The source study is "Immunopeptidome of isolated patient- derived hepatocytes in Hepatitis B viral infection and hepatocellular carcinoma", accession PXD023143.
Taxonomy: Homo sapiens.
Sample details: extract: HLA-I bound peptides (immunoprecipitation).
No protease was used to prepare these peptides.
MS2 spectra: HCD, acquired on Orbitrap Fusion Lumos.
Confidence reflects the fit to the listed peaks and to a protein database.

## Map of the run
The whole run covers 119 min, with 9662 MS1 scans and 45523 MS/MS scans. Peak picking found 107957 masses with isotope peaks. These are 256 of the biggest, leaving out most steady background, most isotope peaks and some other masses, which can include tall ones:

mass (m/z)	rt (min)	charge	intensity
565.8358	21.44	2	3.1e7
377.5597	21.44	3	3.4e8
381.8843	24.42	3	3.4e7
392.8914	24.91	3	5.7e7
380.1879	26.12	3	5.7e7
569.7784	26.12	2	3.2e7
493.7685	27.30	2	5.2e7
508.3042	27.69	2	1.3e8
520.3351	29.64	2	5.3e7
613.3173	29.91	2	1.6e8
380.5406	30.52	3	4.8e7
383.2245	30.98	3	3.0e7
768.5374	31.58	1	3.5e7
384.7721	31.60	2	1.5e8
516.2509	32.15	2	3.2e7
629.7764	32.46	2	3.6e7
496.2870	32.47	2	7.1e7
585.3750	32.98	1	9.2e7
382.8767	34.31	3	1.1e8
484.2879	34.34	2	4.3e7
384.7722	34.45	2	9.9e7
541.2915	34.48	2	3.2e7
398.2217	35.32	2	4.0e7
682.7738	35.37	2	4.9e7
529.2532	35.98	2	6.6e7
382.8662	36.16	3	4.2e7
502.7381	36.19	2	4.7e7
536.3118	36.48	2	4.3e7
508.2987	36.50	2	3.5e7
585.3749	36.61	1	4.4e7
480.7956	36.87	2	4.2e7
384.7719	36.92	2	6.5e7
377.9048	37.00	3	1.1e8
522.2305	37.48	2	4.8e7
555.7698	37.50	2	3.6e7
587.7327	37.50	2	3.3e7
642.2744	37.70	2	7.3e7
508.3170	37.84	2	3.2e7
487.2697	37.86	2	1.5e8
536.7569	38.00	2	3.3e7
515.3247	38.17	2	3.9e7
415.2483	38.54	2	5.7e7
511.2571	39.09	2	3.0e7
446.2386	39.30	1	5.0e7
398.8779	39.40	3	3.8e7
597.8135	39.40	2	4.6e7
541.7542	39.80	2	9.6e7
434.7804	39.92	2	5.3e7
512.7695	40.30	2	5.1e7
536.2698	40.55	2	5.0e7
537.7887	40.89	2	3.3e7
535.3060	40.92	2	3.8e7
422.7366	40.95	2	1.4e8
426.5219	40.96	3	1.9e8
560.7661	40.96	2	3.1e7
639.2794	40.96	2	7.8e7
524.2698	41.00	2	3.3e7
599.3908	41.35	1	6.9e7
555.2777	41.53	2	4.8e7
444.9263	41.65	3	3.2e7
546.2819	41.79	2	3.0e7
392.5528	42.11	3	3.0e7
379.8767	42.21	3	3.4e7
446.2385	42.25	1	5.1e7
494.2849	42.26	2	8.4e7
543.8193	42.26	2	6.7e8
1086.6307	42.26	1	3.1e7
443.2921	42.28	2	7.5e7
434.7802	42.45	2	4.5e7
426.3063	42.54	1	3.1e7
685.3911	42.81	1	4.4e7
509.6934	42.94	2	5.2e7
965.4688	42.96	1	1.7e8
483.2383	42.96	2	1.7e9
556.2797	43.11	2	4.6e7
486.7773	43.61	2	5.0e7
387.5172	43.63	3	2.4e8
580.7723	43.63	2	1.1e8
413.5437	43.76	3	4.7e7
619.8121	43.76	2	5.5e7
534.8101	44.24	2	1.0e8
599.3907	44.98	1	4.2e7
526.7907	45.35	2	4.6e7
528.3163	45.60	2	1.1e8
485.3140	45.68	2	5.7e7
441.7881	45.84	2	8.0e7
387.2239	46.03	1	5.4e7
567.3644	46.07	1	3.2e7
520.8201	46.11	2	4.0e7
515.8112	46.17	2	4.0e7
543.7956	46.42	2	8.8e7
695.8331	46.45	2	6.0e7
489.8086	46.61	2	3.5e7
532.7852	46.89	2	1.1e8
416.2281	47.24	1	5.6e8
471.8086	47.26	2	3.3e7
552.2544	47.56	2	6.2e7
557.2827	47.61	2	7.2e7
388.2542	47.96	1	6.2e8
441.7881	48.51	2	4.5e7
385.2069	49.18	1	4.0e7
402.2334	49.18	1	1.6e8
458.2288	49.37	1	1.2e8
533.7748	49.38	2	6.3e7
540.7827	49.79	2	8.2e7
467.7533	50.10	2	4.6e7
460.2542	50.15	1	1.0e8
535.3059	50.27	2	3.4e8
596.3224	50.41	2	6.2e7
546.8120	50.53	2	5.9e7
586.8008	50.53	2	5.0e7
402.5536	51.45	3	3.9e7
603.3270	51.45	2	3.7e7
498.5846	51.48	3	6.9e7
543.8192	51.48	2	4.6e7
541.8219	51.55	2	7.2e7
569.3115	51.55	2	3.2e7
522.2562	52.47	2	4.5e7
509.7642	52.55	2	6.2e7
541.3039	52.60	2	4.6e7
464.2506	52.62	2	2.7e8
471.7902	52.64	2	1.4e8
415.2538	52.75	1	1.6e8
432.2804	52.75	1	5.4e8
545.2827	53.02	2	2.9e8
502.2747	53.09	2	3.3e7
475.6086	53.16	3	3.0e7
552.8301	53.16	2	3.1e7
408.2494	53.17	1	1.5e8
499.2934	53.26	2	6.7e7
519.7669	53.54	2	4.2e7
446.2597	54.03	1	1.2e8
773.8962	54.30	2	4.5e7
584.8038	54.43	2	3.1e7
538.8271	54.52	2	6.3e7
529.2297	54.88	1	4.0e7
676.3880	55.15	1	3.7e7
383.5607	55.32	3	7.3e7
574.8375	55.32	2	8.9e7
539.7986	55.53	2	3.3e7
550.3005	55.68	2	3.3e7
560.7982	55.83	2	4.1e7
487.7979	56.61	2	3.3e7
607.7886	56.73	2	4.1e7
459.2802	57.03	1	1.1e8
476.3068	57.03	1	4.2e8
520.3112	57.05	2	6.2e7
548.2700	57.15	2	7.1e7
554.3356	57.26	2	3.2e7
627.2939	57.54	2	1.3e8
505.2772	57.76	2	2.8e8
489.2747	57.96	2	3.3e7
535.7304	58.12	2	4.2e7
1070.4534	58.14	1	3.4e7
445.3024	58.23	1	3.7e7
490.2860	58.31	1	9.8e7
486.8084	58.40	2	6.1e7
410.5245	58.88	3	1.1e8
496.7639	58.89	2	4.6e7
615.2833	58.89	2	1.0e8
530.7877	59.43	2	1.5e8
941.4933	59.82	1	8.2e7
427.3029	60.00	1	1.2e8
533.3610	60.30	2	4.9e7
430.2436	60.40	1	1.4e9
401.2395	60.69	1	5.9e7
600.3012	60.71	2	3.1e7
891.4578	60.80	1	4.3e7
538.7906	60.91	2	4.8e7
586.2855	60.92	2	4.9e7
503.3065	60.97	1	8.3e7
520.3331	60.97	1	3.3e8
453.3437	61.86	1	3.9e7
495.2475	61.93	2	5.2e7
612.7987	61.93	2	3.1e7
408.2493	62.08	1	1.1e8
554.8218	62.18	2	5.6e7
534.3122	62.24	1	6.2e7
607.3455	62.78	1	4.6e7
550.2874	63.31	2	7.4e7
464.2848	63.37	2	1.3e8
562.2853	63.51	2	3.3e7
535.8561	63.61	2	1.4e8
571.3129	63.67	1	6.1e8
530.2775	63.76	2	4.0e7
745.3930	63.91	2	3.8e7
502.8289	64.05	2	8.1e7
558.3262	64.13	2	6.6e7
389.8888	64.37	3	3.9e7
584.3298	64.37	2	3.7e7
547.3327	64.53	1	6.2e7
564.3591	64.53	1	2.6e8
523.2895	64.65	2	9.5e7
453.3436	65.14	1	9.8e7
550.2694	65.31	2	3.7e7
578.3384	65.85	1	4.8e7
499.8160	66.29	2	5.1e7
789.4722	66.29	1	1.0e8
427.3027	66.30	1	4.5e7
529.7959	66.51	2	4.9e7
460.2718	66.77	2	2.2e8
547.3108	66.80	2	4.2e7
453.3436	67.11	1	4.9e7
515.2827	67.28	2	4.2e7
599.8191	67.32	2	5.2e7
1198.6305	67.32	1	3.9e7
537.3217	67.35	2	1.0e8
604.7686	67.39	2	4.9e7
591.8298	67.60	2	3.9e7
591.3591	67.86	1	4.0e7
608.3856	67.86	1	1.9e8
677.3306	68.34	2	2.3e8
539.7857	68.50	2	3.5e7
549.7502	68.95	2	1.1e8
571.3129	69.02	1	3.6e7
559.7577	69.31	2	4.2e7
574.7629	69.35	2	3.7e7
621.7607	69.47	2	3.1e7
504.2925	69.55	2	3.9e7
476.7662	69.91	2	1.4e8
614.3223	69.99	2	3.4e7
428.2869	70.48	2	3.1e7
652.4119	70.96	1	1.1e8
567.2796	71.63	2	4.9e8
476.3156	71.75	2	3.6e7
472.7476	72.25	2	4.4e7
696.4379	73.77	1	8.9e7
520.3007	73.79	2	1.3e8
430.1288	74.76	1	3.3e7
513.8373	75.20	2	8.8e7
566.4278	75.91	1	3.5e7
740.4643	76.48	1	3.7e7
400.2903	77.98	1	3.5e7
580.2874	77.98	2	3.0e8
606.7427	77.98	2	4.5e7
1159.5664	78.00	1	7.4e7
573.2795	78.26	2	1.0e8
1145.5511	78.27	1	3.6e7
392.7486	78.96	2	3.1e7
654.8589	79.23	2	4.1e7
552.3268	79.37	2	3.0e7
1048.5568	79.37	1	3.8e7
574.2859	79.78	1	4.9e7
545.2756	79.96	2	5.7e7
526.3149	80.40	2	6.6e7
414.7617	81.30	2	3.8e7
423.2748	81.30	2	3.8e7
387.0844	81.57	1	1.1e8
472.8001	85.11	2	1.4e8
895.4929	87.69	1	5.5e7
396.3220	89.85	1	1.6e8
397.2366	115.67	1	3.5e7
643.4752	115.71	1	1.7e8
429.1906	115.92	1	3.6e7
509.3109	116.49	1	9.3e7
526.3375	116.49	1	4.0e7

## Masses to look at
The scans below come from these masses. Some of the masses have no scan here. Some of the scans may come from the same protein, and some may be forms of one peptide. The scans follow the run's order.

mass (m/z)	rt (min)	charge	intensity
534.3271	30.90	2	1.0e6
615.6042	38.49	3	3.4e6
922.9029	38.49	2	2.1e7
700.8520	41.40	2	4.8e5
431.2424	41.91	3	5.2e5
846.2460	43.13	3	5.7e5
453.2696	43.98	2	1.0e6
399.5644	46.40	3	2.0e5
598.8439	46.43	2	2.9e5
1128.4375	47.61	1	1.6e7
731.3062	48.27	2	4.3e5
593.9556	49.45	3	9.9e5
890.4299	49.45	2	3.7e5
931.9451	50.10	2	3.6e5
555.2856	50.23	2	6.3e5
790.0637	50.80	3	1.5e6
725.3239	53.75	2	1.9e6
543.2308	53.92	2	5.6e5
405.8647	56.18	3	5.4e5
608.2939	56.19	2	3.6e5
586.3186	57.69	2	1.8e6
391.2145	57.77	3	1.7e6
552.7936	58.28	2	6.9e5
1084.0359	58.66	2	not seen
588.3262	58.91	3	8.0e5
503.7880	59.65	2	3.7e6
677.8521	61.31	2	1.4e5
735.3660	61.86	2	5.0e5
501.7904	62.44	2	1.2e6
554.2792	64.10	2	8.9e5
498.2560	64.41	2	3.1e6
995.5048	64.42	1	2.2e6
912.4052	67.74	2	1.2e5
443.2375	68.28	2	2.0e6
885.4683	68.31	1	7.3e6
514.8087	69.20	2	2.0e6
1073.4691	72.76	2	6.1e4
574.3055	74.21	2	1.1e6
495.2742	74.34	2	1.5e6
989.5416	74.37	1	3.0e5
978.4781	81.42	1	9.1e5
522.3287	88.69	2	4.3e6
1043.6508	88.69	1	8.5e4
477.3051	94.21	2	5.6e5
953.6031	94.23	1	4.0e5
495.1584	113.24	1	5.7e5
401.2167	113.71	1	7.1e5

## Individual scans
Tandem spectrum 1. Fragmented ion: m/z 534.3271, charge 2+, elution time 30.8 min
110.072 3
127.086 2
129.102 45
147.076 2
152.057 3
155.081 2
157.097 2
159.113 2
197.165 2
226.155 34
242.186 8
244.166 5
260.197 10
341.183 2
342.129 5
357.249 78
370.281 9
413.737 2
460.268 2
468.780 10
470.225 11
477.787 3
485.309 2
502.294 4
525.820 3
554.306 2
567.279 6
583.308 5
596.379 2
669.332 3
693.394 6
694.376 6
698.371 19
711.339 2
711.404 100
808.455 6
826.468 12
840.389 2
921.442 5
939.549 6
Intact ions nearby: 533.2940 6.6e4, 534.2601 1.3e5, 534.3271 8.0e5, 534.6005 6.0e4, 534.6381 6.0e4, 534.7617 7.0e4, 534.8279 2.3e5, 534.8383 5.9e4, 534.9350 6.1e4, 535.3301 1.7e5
Interpretation: KLKPEDPKL
Chance of being right: 0.99
From: Adhesion G protein-coupled receptor E2 (ADGRE2, Q9UHX3)
Ion assignments:
y2 260.197
y3 357.249
y6 698.371
y7 826.468
y7^2 413.737
y8 939.549
b2 242.186
b3 370.281
b5 596.379
b6 711.404
b7 808.455
b8^2 468.780
y5-18 583.308
b6-18 693.394
b6-17 694.376
b8-17^2 460.268
KP internal 226.155
DPK internal 341.183
PED internal 342.129
KPED internal 470.225
PEDPK internal 567.279

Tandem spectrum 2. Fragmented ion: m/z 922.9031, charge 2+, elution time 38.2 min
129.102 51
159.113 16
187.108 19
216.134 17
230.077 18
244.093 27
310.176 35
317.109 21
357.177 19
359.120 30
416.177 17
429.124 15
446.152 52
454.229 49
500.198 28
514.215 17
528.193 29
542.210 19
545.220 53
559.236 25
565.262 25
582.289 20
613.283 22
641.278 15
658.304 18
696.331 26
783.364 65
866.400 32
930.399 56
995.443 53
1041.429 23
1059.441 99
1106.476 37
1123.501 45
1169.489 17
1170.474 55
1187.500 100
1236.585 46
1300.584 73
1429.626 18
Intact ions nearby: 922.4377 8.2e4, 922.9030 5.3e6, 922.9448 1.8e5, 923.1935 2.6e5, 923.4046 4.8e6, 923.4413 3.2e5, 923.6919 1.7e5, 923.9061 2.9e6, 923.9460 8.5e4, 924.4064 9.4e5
Interpretation: VSDNELQEM[Oxidation]SNQGSKY
Chance of being right: 0.99
From: Clusterin (CLU, P10909)
Ion assignments:
y2 310.176
y4 454.229
y5 582.289
y6 696.331
y7 783.364
y8 930.399
y9 1059.441
y10 1187.500
y11 1300.584
y12 1429.626
b2 187.108
b4 416.177
b5 545.220
b6 658.304
y5-17 565.262
y8-64 866.400
y9-64 995.443
y9-18 1041.429
y10-64 1123.501
y10-18 1169.489
y10-17 1170.474
y11-64 1236.585
b5-17 528.193
b6-17 641.278
a2 159.113
SK internal 216.134
DN internal 230.077
NE internal 244.093
SDN internal 317.109
NEL internal 357.177
DNE internal 359.120
SDNE internal 446.152

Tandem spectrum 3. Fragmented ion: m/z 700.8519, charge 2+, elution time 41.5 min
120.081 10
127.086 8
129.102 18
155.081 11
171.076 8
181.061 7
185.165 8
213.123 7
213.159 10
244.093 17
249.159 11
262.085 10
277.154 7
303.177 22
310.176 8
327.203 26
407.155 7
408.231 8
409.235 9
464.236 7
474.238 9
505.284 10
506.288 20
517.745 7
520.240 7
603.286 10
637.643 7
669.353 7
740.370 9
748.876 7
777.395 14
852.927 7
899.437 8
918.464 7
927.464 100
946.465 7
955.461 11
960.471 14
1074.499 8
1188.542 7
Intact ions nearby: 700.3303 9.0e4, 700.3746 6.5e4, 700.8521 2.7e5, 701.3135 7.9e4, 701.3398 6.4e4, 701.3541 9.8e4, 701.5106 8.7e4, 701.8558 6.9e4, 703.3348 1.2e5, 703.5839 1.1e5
Interpretation: VLNM[Oxidation]PNLNADQR
Chance of being right: 0.90
From: Immunoglobulin G-binding protein A (spa, P38507, Staphylococcus aureus), a common contaminant
Ion assignments:
y2 303.177
y5 603.286
y8 927.464
y8^2 464.236
y9 1074.499
y10 1188.542
b2 213.159
b3 327.203
b4 474.238
b3-17 310.176
a2 185.165
DQ internal 244.093
NM[Oxidation] internal 262.085

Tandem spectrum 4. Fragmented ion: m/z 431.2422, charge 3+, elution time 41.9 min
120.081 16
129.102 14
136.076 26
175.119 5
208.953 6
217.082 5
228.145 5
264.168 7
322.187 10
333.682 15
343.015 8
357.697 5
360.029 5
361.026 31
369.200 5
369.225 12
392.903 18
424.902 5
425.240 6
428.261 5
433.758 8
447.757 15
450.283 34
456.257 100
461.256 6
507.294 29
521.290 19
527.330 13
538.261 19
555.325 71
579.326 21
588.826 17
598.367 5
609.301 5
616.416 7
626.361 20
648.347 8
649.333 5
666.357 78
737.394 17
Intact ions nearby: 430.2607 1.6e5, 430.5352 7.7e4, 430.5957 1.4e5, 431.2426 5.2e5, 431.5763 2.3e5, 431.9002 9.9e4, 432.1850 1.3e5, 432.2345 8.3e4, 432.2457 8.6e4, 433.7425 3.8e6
Interpretation: ARLDVASEFRK
Chance of being right: 0.99
From: Pro-adrenomedullin (ADM, P35318)
Ion assignments:
y3 450.283
y4 579.326
y5 666.357
y5^2 333.682
y6 737.394
y6^2 369.200
b2 228.145
b4 456.257
b5 555.325
b6 626.361
y1-18 129.102
y5-18 648.347
y5-17 649.333
a4 428.261
a5 527.330
a6 598.367
p-18^3 425.240
SE internal 217.082
immonium F 120.081

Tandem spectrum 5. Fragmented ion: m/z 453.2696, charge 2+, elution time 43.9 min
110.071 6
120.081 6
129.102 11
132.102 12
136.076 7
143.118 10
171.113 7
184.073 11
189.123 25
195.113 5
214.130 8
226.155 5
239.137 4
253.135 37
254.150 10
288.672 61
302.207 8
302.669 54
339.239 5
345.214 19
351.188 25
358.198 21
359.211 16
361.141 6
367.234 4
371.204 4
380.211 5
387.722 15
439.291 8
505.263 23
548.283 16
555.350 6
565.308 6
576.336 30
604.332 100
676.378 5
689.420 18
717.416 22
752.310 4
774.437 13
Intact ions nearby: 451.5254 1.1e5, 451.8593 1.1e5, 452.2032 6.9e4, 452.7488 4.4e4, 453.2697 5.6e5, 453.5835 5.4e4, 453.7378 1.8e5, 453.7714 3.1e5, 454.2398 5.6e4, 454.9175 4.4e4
Interpretation: GRHPGVIGL
Chance of being right: 0.99
From: 60 kDa lysophospholipase (ASPG, Q86U10)
Ion assignments:
y1 132.102
y2 189.123
y3 302.207
y6 555.350
b2 214.130
b3 351.188
b5 505.263
b5^2 253.135
b6 604.332
b6^2 302.669
b7 717.416
b7^2 359.211
b8 774.437
b8^2 387.722
y2-18 171.113
a6 576.336
a7 689.420
PGV internal 254.150
PGVI internal 367.234
immonium H 110.071

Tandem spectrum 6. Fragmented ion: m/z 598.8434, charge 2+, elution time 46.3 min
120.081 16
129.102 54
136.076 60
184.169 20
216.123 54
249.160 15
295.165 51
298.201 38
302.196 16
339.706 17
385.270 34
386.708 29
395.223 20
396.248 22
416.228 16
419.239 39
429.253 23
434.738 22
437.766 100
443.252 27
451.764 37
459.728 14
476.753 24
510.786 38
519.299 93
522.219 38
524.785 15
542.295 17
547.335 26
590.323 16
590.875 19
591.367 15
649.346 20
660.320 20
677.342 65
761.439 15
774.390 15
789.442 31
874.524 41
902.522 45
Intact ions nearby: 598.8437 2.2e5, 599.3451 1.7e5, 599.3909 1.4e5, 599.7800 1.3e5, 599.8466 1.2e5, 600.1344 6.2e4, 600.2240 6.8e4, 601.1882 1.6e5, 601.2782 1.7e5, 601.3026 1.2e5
Interpretation: RVYKNQIYI
Chance of being right: 0.99
From: Dedicator of cytokinesis protein 10 (DOCK10, Q96BY6)
Ion assignments:
y2 295.165
b3 419.239
b4 547.335
b6 789.442
b6^2 395.223
b7 902.522
b7^2 451.764
b6-17^2 386.708
b7-17^2 443.252
b8-17^2 524.785
a6 761.439
a7 874.524
p-17^2 590.323
immonium Y 136.076

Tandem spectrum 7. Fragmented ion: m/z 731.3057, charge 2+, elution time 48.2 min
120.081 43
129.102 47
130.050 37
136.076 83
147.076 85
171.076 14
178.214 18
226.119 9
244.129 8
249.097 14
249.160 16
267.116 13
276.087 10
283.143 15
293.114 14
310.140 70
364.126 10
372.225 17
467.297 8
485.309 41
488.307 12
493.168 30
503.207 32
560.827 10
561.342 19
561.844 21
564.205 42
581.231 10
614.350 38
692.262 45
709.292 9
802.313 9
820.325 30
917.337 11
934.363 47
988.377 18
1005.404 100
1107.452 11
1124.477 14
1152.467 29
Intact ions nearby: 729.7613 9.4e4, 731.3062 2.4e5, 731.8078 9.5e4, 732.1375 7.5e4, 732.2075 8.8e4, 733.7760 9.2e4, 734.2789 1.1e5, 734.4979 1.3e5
Interpretation: [Gln->pyro-Glu]-QHDEAQQNAFYQ
Chance of being right: 0.99
From: Immunoglobulin G-binding protein A (spa, P38507, Staphylococcus aureus), a common contaminant
Ion assignments:
y1 147.076
y2 310.140
b2 249.097
b3 364.126
b4 493.168
b5 564.205
b6 692.262
b7 820.325
b8 934.363
b9 1005.404
b9^2 503.207
b10 1152.467
y1-17 130.050
y2-17 293.114
b7-18 802.313
b8-17 917.337
b9-17 988.377
a10 1124.477
immonium F 120.081
immonium Y 136.076

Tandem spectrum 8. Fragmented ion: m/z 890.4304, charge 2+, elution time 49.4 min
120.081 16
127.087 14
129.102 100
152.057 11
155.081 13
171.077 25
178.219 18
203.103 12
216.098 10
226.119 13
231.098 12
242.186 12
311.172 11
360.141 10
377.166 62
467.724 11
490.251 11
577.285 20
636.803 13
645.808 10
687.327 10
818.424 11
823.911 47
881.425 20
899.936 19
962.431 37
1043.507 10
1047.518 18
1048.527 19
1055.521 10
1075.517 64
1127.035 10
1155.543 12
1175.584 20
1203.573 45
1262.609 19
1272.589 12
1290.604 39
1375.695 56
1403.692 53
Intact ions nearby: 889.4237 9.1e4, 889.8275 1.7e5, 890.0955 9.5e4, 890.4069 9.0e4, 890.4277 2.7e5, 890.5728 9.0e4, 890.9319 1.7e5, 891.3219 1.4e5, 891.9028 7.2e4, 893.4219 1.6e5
Interpretation: TEEQRNGFIQSLKDD
Chance of being right: 0.99
From: Immunoglobulin G-binding protein A (spa, P38507, Staphylococcus aureus), a common contaminant
Ion assignments:
y3 377.166
y4 490.251
y5 577.285
y7 818.424
b2 231.098
b3 360.141
b8 962.431
b9 1075.517
b10 1203.573
b11 1290.604
b11^2 645.808
b12 1403.692
b14^2 823.911
y6-18 687.327
b11-18 1272.589
b11-18^2 636.803
a2 203.103
a9 1047.518
a10 1175.584
a11 1262.609
a12 1375.695
p-18^2 881.425
QS internal 216.098
LK internal 242.186
immonium F 120.081
a9 iso1 1048.527

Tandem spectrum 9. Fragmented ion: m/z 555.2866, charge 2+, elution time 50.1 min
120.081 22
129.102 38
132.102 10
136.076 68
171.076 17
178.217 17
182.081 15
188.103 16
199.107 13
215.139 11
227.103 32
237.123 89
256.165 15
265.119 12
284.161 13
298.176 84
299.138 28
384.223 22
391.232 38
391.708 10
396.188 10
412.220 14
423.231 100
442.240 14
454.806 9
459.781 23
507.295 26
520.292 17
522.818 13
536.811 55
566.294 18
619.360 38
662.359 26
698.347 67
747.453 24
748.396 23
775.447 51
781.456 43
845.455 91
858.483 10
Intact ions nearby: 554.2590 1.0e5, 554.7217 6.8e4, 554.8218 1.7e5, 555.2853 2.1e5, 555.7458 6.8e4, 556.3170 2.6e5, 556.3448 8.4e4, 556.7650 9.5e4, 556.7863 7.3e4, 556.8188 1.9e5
Interpretation: TYPEVVRM[Oxidation]V
Chance of being right: 0.99
From: Serine/threonine-protein phosphatase 2A 56 kDa regulatory subunit epsilon isoform (PPP2R5E, Q16537)
Ion assignments:
y4 520.292
y5 619.360
b2 265.119
b7 845.455
b7^2 423.231
y7-64 781.456
a2 237.123
immonium Y 136.076

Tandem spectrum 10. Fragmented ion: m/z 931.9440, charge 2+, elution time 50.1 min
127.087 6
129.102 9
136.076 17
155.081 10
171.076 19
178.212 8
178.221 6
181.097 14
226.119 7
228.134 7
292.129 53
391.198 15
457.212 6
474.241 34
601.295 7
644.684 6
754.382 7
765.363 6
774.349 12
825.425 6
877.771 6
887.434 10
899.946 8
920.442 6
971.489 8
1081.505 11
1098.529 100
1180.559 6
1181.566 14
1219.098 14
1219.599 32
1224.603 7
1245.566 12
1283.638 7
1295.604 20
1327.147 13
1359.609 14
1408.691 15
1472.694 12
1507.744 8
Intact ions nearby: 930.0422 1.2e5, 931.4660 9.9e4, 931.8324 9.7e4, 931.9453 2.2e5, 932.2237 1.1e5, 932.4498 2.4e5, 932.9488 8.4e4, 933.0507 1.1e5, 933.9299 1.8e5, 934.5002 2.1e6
Interpretation: YQVLNM[Oxidation]PNLNADQRNG
Chance of being right: 0.99
From: Immunoglobulin G-binding protein A (spa, P38507, Staphylococcus aureus), a common contaminant
Ion assignments:
y4 474.241
y7 774.349
y8 887.434
y10 1098.529
y11 1245.566
y12 1359.609
y13 1472.694
b2 292.129
b3 391.198
b6 765.363
y4-17 457.212
y10-17 1081.505
y11-64 1181.566
y12-64 1295.604
y13-64 1408.691
b5-17 601.295
p-64^2 899.946
QV internal 228.134
immonium Y 136.076

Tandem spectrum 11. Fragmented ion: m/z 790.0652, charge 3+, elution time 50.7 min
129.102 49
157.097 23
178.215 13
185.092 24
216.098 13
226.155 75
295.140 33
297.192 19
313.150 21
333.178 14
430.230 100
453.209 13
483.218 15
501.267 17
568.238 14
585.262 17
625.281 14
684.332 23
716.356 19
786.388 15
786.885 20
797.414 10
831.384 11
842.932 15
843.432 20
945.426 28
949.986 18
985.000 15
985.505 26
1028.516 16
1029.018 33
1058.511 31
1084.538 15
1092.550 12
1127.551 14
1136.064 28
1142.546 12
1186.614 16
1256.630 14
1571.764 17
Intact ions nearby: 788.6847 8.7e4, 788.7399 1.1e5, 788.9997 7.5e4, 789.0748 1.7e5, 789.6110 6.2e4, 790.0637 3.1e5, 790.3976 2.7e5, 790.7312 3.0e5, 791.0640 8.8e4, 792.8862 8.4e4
Interpretation: PSQSANVLGEAQKLNDSQAPKAD
Chance of being right: 0.99
From: Immunoglobulin G-binding protein A (spa, P38507, Staphylococcus aureus), a common contaminant
Ion assignments:
y3 333.178
y4 430.230
y5 501.267
y7 716.356
y8 831.384
y9 945.426
y10 1058.511
y11 1186.614
y15 1571.764
y15^2 786.388
y16^2 842.932
y19^2 985.000
y20^2 1028.516
y21^2 1092.550
y22^2 1136.064
b2 185.092
b3 313.150
b6 585.262
b7 684.332
b8 797.414
y22-17^2 1127.551
b3-18 295.140
b5-18 453.209
b6-17 568.238
a2 157.097
SQ internal 216.098
PK internal 226.155
APK internal 297.192
y15^2 iso1 786.885
y16^2 iso1 843.432
y19^2 iso1 985.505
y20^2 iso1 1029.018

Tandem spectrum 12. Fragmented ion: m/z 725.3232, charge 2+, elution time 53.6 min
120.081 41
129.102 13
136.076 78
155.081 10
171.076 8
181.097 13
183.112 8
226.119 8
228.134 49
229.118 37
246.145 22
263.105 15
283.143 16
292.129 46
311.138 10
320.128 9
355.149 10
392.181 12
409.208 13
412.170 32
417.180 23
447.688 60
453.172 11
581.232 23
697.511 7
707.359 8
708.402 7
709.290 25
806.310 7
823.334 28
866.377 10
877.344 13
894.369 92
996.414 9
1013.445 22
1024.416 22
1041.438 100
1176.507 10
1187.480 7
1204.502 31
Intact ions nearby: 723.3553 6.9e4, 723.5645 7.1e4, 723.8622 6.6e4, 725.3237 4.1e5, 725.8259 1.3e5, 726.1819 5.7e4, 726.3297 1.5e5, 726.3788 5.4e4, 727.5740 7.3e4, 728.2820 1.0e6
Interpretation: HDEAQQNAFYQV
Chance of being right: 0.99
From: Immunoglobulin G-binding protein A (spa, P38507, Staphylococcus aureus), a common contaminant
Ion assignments:
y2 246.145
y3 409.208
b4 453.172
b5 581.232
b6 709.290
b6^2 355.149
b7 823.334
b7^2 412.170
b8 894.369
b8^2 447.688
b9 1041.438
b10 1204.502
y2-18 228.134
y2-17 229.118
y3-17 392.181
b7-17 806.310
b8-17 877.344
b9-17 1024.416
b10-17 1187.480
a8 866.377
a9 1013.445
a10 1176.507
FY-28 internal 283.143
YQ internal 292.129
FY internal 311.138
immonium F 120.081
immonium Y 136.076

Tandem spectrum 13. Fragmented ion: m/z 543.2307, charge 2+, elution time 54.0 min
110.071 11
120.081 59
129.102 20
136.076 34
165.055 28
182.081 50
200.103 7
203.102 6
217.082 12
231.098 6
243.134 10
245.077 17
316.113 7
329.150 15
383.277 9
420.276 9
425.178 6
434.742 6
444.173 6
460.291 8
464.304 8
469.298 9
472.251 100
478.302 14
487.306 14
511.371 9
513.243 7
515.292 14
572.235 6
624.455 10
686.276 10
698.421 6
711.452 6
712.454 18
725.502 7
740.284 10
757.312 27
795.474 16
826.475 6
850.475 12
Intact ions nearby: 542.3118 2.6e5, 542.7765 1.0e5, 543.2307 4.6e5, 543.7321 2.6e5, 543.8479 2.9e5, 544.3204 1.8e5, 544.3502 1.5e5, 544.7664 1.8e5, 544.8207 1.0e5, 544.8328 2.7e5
Interpretation: DEAQQNAFY
Chance of being right: 0.99
From: Immunoglobulin G-binding protein A (spa, P38507, Staphylococcus aureus), a common contaminant
Ion assignments:
y1 182.081
y2 329.150
b2 245.077
b3 316.113
b4 444.173
b5 572.235
b6 686.276
b7 757.312
b7-17 740.284
a2 217.082
immonium F 120.081
immonium Y 136.076

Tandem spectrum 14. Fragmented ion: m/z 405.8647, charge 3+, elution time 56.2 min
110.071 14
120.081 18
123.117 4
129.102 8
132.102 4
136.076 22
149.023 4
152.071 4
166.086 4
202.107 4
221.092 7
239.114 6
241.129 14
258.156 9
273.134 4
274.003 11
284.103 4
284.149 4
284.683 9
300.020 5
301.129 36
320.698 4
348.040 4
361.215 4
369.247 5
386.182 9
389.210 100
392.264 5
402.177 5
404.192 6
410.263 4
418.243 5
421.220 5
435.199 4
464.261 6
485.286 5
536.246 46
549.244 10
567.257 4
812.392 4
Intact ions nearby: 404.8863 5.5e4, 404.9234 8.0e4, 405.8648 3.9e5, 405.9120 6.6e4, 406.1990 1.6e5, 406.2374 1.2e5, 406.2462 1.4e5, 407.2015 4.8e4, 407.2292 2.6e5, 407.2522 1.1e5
Interpretation: TRYDLYHTF
Chance of being right: 0.99
From: BOS complex subunit TMEM147 (TMEM147, Q9BVK8)
Ion assignments:
y1 166.086
y3 404.192
y4 567.257
b2 258.156
b3 421.220
b4 536.246
b6 812.392
y3-18 386.182
y4-18 549.244
b2-17 241.129
b3-18^2 202.107
YHT internal 402.177
RYD internal 435.199
immonium H 110.071
immonium F 120.081
immonium Y 136.076

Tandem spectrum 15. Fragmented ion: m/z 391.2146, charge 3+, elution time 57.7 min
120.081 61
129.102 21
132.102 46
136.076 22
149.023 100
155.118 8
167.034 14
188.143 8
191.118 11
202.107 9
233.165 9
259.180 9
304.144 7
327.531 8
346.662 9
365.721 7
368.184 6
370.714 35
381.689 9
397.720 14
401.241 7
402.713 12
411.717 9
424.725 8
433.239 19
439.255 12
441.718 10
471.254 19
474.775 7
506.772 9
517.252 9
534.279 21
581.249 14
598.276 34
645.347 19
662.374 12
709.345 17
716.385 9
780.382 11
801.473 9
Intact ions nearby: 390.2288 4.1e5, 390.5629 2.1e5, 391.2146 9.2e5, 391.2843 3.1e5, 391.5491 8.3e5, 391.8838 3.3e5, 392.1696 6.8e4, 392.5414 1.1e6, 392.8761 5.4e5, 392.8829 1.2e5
Interpretation: RM[Oxidation]YNKIFAI
Chance of being right: 0.99
From: Hexokinase HKDC1 (HKDC1, Q2TB90)
Ion assignments:
y1 132.102
b2 304.144
b4 581.249
b5 709.345
b6^2 411.717
b4-64 517.252
b5-64 645.347
b5-17^2 346.662
b6-18^2 402.713
immonium F 120.081
immonium Y 136.076

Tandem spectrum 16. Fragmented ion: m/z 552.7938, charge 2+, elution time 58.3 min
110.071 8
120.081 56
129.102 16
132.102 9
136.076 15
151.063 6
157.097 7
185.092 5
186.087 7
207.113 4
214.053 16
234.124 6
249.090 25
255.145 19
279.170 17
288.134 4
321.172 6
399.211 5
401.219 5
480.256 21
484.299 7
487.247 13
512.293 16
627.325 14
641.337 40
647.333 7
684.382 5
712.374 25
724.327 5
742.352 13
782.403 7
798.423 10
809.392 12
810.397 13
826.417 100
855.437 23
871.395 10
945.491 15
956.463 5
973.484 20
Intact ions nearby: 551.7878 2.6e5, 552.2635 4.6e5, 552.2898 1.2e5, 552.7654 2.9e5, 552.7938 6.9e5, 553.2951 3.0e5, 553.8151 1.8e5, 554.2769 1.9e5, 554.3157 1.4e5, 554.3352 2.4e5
Interpretation: RQNIEANFI
Chance of being right: 0.99
From: Serine/threonine/tyrosine-interacting protein (STYX, Q8WUJ0)
Ion assignments:
y1 132.102
y2 279.170
b3 399.211
b4 512.293
b5 641.337
b5^2 321.172
b6 712.374
b7 826.417
b8 973.484
b8^2 487.247
b7-17 809.392
b8-17 956.463
a4 484.299
a6 684.382
a7 798.423
a8 945.491
AN internal 186.087
immonium F 120.081
Likely co-fragmented peptide: TM[Oxidation]LDFPQHV (2+, m/z 552.26): b2 249.090, y2 255.145, y4 480.256, y5 627.325, y6 742.352, y7 855.437

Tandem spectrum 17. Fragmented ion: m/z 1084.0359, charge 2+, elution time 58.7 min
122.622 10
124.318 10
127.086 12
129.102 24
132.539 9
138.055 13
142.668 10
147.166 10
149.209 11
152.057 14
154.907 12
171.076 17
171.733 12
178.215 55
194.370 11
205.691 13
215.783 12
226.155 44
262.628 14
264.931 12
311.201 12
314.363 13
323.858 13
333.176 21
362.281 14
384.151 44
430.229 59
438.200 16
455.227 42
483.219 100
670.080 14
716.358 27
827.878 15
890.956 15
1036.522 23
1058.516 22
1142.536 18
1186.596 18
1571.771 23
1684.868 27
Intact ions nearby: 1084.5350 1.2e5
Compared with scan 11, this peptide measures about 201.12 Da lighter. Shared peaks include scan 11's y3, y4, y7, y10, y11 and y15. Shifted by that mass: scan 11's b6 to 384.151 (b4 here), b7 to 483.219 (b5 here).
Interpretation: [Gln->pyro-Glu]-QSANVLGEAQKLNDSQAPKAD
Chance of being right: 0.90
From: Immunoglobulin G-binding protein A (spa, P38507, Staphylococcus aureus), a common contaminant
Ion assignments:
y3 333.176
y4 430.229
y7 716.358
y10 1058.516
y11 1186.596
y15 1571.771
b4 384.151
b5 483.219
a2 171.076
a5 455.227
PK internal 226.155

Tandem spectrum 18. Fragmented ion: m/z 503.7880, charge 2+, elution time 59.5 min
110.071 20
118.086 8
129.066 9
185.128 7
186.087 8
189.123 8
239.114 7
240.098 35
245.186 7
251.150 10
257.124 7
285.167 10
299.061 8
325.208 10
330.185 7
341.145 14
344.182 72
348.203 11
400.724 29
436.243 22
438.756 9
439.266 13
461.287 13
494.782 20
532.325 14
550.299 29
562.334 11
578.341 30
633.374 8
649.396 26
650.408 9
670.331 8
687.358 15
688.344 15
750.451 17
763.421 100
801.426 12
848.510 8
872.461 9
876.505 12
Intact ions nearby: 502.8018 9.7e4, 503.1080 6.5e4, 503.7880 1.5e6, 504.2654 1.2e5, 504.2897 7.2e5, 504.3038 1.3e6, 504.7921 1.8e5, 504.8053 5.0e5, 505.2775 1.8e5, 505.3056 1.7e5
Interpretation: QQTPLHLAV
Chance of being right: 0.99
From: NF-kappa-B inhibitor alpha (NFKBIA, P25963)
Ion assignments:
y1 118.086
y2 189.123
y4 439.266
y6^2 325.208
y7 750.451
b2 257.124
b2-18 239.114
b2-17 240.098
b3-17 341.145
b5-18 550.299
b6-18 687.358
b6-17 688.344
b6-18^2 344.182
b7-17 801.426
b7-18^2 400.724
b8-17 872.461
b8-18^2 436.243
p-18^2 494.782
LA internal 185.128
LH internal 251.150
PLH internal 348.203
PLHL internal 461.287
PLHLA internal 532.325
immonium H 110.071

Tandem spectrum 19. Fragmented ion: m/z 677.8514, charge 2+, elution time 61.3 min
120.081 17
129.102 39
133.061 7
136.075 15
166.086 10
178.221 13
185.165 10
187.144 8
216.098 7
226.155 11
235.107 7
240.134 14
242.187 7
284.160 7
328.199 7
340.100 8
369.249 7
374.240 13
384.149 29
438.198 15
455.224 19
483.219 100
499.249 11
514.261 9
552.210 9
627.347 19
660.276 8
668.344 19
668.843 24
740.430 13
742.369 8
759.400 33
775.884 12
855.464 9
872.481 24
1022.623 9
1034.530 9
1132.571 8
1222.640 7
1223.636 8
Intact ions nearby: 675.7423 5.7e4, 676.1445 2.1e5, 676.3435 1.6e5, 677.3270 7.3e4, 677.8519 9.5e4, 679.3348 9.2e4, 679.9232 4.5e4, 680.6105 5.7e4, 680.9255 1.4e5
Against scan 17, the neutral mass is about 812.37 Da lighter. Shared peaks include that scan's b4 and b5. Moved by the same mass: that scan's y15 to 759.400 (y7 here).
Interpretation: [Gln->pyro-Glu]-QSANVLGEAQKLN
Chance of being right: 0.90
From: Immunoglobulin G-binding protein A (spa, P38507, Staphylococcus aureus), a common contaminant
Ion assignments:
y1 133.061
y3 374.240
y7 759.400
y8 872.481
b4 384.149
b5 483.219
b12 1222.640
y7-17 742.369
y8-17 855.464
a5 455.224
p-18^2 668.843
KL internal 242.187
AQK internal 328.199
b12 iso1 1223.636

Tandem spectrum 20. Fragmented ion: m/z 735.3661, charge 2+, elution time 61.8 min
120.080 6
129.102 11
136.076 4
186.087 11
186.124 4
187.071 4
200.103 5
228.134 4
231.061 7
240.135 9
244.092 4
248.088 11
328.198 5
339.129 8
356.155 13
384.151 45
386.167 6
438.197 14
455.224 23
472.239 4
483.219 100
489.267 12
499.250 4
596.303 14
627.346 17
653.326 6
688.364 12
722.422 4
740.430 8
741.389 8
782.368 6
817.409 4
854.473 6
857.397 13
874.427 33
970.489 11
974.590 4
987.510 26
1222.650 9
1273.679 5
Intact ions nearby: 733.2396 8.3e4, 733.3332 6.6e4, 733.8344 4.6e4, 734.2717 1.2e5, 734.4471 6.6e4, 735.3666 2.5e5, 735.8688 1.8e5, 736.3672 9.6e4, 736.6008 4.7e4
Relative to scan 19, the neutral mass is about 115.03 Da heavier. Recurring here: that scan's b4, b5 and b12. Moved by the same mass: that scan's y1 to 248.088 (y2 here), y3 to 489.267 (y4 here), y7 to 874.427 (y8 here), y8 to 987.510 (y9 here).
Interpretation: [Gln->pyro-Glu]-QSANVLGEAQKLND
Chance of being right: 0.99
From: Immunoglobulin G-binding protein A (spa, P38507, Staphylococcus aureus), a common contaminant
Ion assignments:
y2 248.088
y4 489.267
y6 688.364
y7 817.409
y8 874.427
y9 987.510
b4 384.151
b5 483.219
b6 596.303
b7 653.326
b8 782.368
b12 1222.650
y2-17 231.061
y4-17 472.239
y8-17 857.397
y9-17 970.489
a4 356.155
a5 455.224
AN internal 186.087
GE internal 187.071
AQ internal 200.103
LN internal 228.134
AQK internal 328.198
GEAQ internal 386.167

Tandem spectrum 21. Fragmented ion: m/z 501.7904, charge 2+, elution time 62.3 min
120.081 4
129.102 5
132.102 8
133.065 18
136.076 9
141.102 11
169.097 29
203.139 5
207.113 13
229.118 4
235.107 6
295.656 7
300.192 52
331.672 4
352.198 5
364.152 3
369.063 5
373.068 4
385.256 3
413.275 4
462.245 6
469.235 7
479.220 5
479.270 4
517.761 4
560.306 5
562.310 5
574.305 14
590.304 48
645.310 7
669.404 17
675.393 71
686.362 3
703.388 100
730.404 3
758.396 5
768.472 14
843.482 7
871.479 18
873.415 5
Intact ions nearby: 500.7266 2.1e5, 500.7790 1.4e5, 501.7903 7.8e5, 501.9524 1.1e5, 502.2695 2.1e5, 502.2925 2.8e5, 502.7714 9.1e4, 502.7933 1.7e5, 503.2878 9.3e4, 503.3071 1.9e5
Interpretation: RYAAQLPAL
Chance of being right: 0.99
From: Proline-, glutamic acid- and leucine-rich protein 1 (PELP1, Q8IZL8)
Ion assignments:
y1 132.102
y2 203.139
y3 300.192
y4 413.275
b4 462.245
b5 590.304
b5^2 295.656
b6 703.388
b6^2 352.198
b8 871.479
b6-17 686.362
a5 562.310
a6 675.393
a8 843.482
PA-28 internal 141.102
PA internal 169.097
YA-28 internal 207.113
YA internal 235.107
immonium Y 136.076

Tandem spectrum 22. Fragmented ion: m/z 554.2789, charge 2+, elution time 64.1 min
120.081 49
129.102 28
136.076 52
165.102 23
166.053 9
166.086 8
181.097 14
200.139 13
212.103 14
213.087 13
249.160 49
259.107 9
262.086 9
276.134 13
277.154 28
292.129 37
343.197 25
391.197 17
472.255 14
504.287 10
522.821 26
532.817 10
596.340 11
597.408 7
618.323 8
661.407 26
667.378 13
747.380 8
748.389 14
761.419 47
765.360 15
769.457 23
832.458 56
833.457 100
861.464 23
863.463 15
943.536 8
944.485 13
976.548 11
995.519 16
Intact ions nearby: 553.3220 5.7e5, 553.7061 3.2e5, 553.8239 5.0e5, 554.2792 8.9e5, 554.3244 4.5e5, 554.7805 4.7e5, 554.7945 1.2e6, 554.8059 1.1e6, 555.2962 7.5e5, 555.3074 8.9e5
Against scan 10, the neutral mass is about 755.33 Da lighter. Recurring here: scan 10's b2, b3 and b6. Shifted by that mass: that scan's y10 to 343.197 (y3 here).
Interpretation: YQVLNM[Oxidation]PNL
Chance of being right: 0.99
From: Immunoglobulin G-binding protein A (spa, P38507, Staphylococcus aureus), a common contaminant
Ion assignments:
y3 343.197
y8 944.485
b2 292.129
b3 391.197
b5 618.323
b6 765.360
immonium Y 136.076

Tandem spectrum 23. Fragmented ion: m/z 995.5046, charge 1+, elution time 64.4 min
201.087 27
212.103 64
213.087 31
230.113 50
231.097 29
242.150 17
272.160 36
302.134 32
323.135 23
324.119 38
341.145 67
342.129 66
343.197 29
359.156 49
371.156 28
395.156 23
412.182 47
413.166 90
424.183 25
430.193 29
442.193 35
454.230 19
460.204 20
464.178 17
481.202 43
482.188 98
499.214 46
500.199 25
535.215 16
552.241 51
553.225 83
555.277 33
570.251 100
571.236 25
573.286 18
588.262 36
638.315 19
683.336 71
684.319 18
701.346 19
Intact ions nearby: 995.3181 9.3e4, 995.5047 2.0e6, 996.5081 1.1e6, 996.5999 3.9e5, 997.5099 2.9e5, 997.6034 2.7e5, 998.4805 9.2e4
Interpretation: QTEASALLY
Chance of being right: 0.99
From: Dedicator of cytokinesis protein 10 (DOCK10, Q96BY6)
Ion assignments:
b2 230.113
b3 359.156
b4 430.193
b6 588.262
b7 701.346
b4-18 412.182
b4-17 413.166
b5-18 499.214
b5-17 500.199
b6-18 570.251
b6-17 571.236
b7-18 683.336
b7-17 684.319
SAL internal 272.160
TEA internal 302.134
ASAL internal 343.197

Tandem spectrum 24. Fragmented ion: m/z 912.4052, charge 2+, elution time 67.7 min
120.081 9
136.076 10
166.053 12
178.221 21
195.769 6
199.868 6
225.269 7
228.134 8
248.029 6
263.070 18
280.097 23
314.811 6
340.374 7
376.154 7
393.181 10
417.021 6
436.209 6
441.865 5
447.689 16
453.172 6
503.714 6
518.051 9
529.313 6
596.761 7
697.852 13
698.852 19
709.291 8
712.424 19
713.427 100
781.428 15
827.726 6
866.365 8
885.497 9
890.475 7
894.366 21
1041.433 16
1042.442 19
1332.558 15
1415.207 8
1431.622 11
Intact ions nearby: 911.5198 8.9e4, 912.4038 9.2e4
Relative to scan 12, the neutral mass is about 374.16 Da heavier. Shared peaks include that scan's b4, b6, b8, b8^2 and b9.
Interpretation: HDEAQQNAFYQVLNM[Oxidation]
Chance of being right: 0.99
From: Immunoglobulin G-binding protein A (spa, P38507, Staphylococcus aureus), a common contaminant
Ion assignments:
y1 166.053
y2 280.097
y3 393.181
b4 453.172
b6 709.291
b8 894.366
b8^2 447.689
b9 1041.433
b11 1332.558
b12 1431.622
y2-17 263.070
y3-17 376.154
immonium F 120.081
immonium Y 136.076
b9 iso1 1042.442

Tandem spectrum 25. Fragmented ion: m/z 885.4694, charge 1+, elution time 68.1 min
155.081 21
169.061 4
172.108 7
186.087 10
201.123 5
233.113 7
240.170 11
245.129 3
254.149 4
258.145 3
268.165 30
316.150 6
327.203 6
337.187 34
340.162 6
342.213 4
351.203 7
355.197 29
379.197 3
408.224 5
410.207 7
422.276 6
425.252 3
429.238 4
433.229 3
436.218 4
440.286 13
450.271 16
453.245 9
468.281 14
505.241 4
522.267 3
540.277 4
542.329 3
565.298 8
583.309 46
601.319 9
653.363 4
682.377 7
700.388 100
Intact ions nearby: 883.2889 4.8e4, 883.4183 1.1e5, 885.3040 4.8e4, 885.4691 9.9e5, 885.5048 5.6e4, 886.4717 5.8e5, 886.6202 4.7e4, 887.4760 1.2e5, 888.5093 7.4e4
Interpretation: GQPGLSLDV
Chance of being right: 0.99
From: 60 kDa lysophospholipase (ASPG, Q86U10)
Ion assignments:
y2 233.113
y4 433.229
y7 700.388
b2 186.087
b4 340.162
b5 453.245
b6 540.277
b7 653.363
y7-18 682.377
b5-17 436.218
b6-18 522.267
a5 425.252
GLS internal 258.145
PGL internal 268.165
SLD internal 316.150
PGLS internal 355.197
LSLD internal 429.238
PGLSL internal 468.281
PGLSLD internal 583.309

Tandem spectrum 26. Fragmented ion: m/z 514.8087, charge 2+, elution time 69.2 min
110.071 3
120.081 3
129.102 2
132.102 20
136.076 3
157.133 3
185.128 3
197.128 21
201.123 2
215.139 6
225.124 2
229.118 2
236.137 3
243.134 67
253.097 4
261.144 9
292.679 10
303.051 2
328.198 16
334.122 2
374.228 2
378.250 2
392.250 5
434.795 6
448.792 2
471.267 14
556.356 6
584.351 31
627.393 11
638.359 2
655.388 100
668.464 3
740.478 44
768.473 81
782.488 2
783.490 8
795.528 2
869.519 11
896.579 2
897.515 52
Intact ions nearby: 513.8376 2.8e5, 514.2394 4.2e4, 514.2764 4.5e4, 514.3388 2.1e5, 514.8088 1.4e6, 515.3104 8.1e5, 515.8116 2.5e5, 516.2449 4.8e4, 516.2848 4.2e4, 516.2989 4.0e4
Interpretation: RSVQLAIEI
Chance of being right: 0.99
From: Major vault protein (MVP, Q14764)
Ion assignments:
y1 132.102
y2 261.144
y3 374.228
b4 471.267
b4^2 236.137
b5 584.351
b5^2 292.679
b6 655.388
b6^2 328.198
b7 768.473
b8 897.515
y2-18 243.134
b6-17 638.359
a5 556.356
a6 627.393
a7 740.478
a8 869.519
LA-28 internal 157.133
LA internal 185.128

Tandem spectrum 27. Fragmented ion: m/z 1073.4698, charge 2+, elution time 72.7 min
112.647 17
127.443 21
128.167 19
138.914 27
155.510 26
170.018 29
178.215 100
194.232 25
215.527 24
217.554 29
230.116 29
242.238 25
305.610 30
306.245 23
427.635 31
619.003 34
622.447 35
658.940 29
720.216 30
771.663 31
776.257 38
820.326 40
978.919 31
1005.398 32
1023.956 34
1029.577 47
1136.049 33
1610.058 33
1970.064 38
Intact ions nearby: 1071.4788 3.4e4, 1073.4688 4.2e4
Interpretation: [Gln->pyro-Glu]-QHDEAQQNAFYQVLNM[Oxidation]PN
Chance of being right: 0.60
From: Immunoglobulin G-binding protein A (spa, P38507, Staphylococcus aureus), a common contaminant, if the peptide is right
Ion assignments:
y2 230.116
b7 820.326
b9 1005.398

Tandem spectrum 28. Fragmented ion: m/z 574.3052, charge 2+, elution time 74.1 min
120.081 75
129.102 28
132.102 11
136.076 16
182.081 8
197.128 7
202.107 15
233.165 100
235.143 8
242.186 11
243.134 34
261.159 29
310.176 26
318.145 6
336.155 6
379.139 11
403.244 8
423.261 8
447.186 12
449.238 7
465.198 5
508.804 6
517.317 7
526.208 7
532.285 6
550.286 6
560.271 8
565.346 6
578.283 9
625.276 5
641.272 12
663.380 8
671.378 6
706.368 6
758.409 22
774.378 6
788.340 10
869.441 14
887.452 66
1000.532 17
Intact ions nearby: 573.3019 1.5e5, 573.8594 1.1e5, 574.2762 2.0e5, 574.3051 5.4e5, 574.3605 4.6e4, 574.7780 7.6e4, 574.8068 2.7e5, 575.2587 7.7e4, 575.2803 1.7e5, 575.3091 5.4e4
Interpretation: FLESTFLKY
Chance of being right: 0.99
From: Nuclear receptor-binding protein 2 (NRBP2, Q9NSY0)
Ion assignments:
y1 182.081
y2 310.176
y3 423.261
y5 671.378
y6 758.409
y7 887.452
y8 1000.532
b2 261.159
b5 578.283
y7-18 869.441
b5-18 560.271
a2 233.165
a5 550.286
LK internal 242.186
LE internal 243.134
STF-18 internal 318.145
STF internal 336.155
STFL internal 449.238
ESTF internal 465.198
immonium F 120.081
immonium Y 136.076

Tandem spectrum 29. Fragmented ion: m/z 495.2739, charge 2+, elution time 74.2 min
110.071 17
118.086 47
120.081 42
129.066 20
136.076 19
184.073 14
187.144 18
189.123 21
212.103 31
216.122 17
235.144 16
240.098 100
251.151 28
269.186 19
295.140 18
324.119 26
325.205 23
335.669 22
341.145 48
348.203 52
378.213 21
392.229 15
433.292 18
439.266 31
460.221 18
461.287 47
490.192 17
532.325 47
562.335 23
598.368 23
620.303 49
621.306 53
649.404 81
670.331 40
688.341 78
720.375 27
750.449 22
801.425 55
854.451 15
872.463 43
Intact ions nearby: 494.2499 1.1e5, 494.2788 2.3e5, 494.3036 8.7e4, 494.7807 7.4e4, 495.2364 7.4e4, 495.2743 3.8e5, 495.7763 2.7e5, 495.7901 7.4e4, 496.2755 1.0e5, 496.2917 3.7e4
Relative to scan 18, the neutral mass is about 17.03 Da lighter. Shared peaks include that scan's y1, y2, y4, y6^2 and y7. Shifted by that mass: that scan's b2 to 240.098.
Interpretation: [Gln->pyro-Glu]-QQTPLHLAV
Chance of being right: 0.99
From: NF-kappa-B inhibitor alpha (NFKBIA, P25963)
Ion assignments:
y1 118.086
y2 189.123
y4 439.266
y6 649.404
y6^2 325.205
y7 750.449
b2 240.098
b3 341.145
b6 688.341
b7 801.425
b8 872.463
b3-17 324.119
b6-18 670.331
b6-18^2 335.669
b8-18 854.451
a2 212.103
LH internal 251.151
PLH internal 348.203
PLHL internal 461.287
PLHLA internal 532.325
immonium H 110.071

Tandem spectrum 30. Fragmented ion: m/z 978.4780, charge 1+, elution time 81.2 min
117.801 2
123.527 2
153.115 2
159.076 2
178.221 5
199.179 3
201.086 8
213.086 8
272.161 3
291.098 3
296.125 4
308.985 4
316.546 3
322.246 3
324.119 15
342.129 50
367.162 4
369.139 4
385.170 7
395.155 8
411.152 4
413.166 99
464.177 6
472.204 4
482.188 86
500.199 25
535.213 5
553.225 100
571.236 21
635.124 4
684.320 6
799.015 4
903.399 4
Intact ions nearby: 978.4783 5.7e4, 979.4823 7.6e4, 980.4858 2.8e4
Relative to scan 23, the neutral mass is about 17.03 Da lighter. Shifted by that mass: that scan's b2 to 213.086, b3 to 342.129, b4 to 413.166, b6 to 571.236, b7 to 684.320.
Interpretation: [Gln->pyro-Glu]-QTEASALLY
Chance of being right: 0.99
From: Dedicator of cytokinesis protein 10 (DOCK10, Q96BY6)
Ion assignments:
b2 213.086
b3 342.129
b4 413.166
b5 500.199
b6 571.236
b7 684.320
b4-18 395.155
b5-18 482.188
b6-18 553.225
a4 385.170
a5 472.204
AS internal 159.076
EA internal 201.086
SAL internal 272.161

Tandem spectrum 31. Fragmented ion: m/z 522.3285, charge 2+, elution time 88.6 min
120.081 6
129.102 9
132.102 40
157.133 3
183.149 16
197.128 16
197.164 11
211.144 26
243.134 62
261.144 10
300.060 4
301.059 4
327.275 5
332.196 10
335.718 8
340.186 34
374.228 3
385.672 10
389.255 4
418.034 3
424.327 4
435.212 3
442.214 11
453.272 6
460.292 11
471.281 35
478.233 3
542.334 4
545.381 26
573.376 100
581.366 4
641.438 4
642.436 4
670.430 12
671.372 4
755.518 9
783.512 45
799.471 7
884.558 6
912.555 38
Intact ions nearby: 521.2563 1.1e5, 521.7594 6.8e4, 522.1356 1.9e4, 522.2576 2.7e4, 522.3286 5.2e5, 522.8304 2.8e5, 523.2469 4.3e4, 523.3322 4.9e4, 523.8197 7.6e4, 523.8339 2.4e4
Interpretation: KIFAIPLEI
Chance of being right: 0.99
From: Hexokinase HKDC1 (HKDC1, Q2TB90)
Ion assignments:
y1 132.102
y2 261.144
y3 374.228
y4 471.281
b3 389.255
b4 460.292
b5 573.376
b6 670.430
b6^2 335.718
b7 783.512
b8 912.555
y2-18 243.134
y4-18 453.272
a5 545.381
a6 642.436
a7 755.518
a8 884.558
IP-28 internal 183.149
IP internal 211.144
IFA internal 332.196
PLE internal 340.186
immonium F 120.081

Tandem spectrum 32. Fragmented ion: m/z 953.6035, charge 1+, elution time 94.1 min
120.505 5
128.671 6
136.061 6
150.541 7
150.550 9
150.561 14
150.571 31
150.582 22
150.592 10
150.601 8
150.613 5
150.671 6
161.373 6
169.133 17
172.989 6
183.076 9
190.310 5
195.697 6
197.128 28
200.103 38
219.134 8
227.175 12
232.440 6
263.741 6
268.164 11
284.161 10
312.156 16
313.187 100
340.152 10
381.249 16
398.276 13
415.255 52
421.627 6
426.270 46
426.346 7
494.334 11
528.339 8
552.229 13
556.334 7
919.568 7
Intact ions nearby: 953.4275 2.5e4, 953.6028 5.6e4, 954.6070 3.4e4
Interpretation: AQLLLPVSI
Chance of being right: 0.99
From: Myocardin-related transcription factor B (MRTFB, Q9ULH7)
Ion assignments:
y2 219.134
y4 415.255
y5 528.339
b2 200.103
b3 313.187
b4 426.270
a4 398.276
PV-28 internal 169.133
PV internal 197.128
LL internal 227.175
PVS internal 284.161

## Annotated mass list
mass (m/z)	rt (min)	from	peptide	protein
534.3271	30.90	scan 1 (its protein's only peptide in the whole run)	KLKPEDPKL	ADGRE2 (rests on one peptide)
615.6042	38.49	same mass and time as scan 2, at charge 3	VSDNELQEM[Oxidation]SNQGSKY	CLU
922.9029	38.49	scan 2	VSDNELQEM[Oxidation]SNQGSKY	CLU
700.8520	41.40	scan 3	VLNM[Oxidation]PNLNADQR	spa of Staphylococcus aureus, a contaminant
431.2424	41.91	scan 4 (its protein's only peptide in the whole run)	ARLDVASEFRK	ADM (rests on one peptide)
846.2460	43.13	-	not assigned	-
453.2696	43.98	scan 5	GRHPGVIGL	ASPG
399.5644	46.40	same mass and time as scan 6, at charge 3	RVYKNQIYI	DOCK10
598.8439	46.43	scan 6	RVYKNQIYI	DOCK10
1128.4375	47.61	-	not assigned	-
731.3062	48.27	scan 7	[Gln->pyro-Glu]-QHDEAQQNAFYQ	spa of Staphylococcus aureus, a contaminant
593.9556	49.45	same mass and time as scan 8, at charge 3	TEEQRNGFIQSLKDD	spa of Staphylococcus aureus, a contaminant
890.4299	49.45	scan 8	TEEQRNGFIQSLKDD	spa of Staphylococcus aureus, a contaminant
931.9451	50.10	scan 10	YQVLNM[Oxidation]PNLNADQRNG	spa of Staphylococcus aureus, a contaminant
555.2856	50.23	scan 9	TYPEVVRM[Oxidation]V	PPP2R5E
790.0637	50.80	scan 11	PSQSANVLGEAQKLNDSQAPKAD	spa of Staphylococcus aureus, a contaminant
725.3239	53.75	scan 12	HDEAQQNAFYQV	spa of Staphylococcus aureus, a contaminant
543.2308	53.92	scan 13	DEAQQNAFY	spa of Staphylococcus aureus, a contaminant
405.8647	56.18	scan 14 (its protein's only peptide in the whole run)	TRYDLYHTF	TMEM147 (rests on one peptide)
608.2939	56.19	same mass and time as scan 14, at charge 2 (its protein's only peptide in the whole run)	TRYDLYHTF	TMEM147 (rests on one peptide)
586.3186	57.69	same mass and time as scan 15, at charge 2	RM[Oxidation]YNKIFAI	HKDC1
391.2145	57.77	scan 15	RM[Oxidation]YNKIFAI	HKDC1
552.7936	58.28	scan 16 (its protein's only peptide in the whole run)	RQNIEANFI	STYX (rests on one peptide)
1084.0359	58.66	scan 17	[Gln->pyro-Glu]-QSANVLGEAQKLNDSQAPKAD	spa of Staphylococcus aureus, a contaminant
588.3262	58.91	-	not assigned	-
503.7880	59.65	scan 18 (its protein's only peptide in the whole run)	QQTPLHLAV	NFKBIA (rests on one peptide)
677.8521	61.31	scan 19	[Gln->pyro-Glu]-QSANVLGEAQKLN	spa of Staphylococcus aureus, a contaminant
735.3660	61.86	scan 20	[Gln->pyro-Glu]-QSANVLGEAQKLND	spa of Staphylococcus aureus, a contaminant
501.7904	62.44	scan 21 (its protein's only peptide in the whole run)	RYAAQLPAL	PELP1 (rests on one peptide)
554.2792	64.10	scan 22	YQVLNM[Oxidation]PNL	spa of Staphylococcus aureus, a contaminant
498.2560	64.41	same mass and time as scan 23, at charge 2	QTEASALLY	DOCK10
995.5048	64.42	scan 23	QTEASALLY	DOCK10
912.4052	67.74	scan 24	HDEAQQNAFYQVLNM[Oxidation]	spa of Staphylococcus aureus, a contaminant
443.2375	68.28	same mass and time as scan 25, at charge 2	GQPGLSLDV	ASPG
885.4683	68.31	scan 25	GQPGLSLDV	ASPG
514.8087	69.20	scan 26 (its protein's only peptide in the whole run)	RSVQLAIEI	MVP (rests on one peptide)
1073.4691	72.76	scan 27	[Gln->pyro-Glu]-QHDEAQQNAFYQVLNM[Oxidation]PN (uncertain)	spa of Staphylococcus aureus, a contaminant, if the peptide is right
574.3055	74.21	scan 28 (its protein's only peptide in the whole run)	FLESTFLKY	NRBP2 (rests on one peptide)
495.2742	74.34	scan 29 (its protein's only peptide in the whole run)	[Gln->pyro-Glu]-QQTPLHLAV	NFKBIA (rests on one peptide)
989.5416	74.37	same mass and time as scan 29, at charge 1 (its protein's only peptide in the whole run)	[Gln->pyro-Glu]-QQTPLHLAV	NFKBIA (rests on one peptide)
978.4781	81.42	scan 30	[Gln->pyro-Glu]-QTEASALLY	DOCK10
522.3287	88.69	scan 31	KIFAIPLEI	HKDC1
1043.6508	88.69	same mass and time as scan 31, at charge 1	KIFAIPLEI	HKDC1
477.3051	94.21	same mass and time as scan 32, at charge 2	AQLLLPVSI	MRTFB
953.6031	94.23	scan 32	AQLLLPVSI	MRTFB
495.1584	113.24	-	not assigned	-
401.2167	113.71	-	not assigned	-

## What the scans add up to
- Scans 3, 7, 8, 10, 11, 12, 13, 17, 19, 20, 22 and 24: 12 peptides of Immunoglobulin G-binding protein A (spa, P38507, Staphylococcus aureus), a common contaminant. These scans cover residues 38-63, 72-94 and 292-306 of its 508 residues. Scan 27 may belong here too.
- Scans 5 and 25: 2 peptides of 60 kDa lysophospholipase (ASPG, Q86U10). These scans cover residues 339-347 and 477-485 of its 573 residues.
- Scans 6, 23 and 30: 2 peptides of Dedicator of cytokinesis protein 10 (DOCK10, Q96BY6). These scans cover residues 669-677 and 1580-1588 of its 2186 residues.
- Scans 15 and 31: 2 peptides of Hexokinase HKDC1 (HKDC1, Q2TB90). These scans cover residues 553-565 of its 917 residues.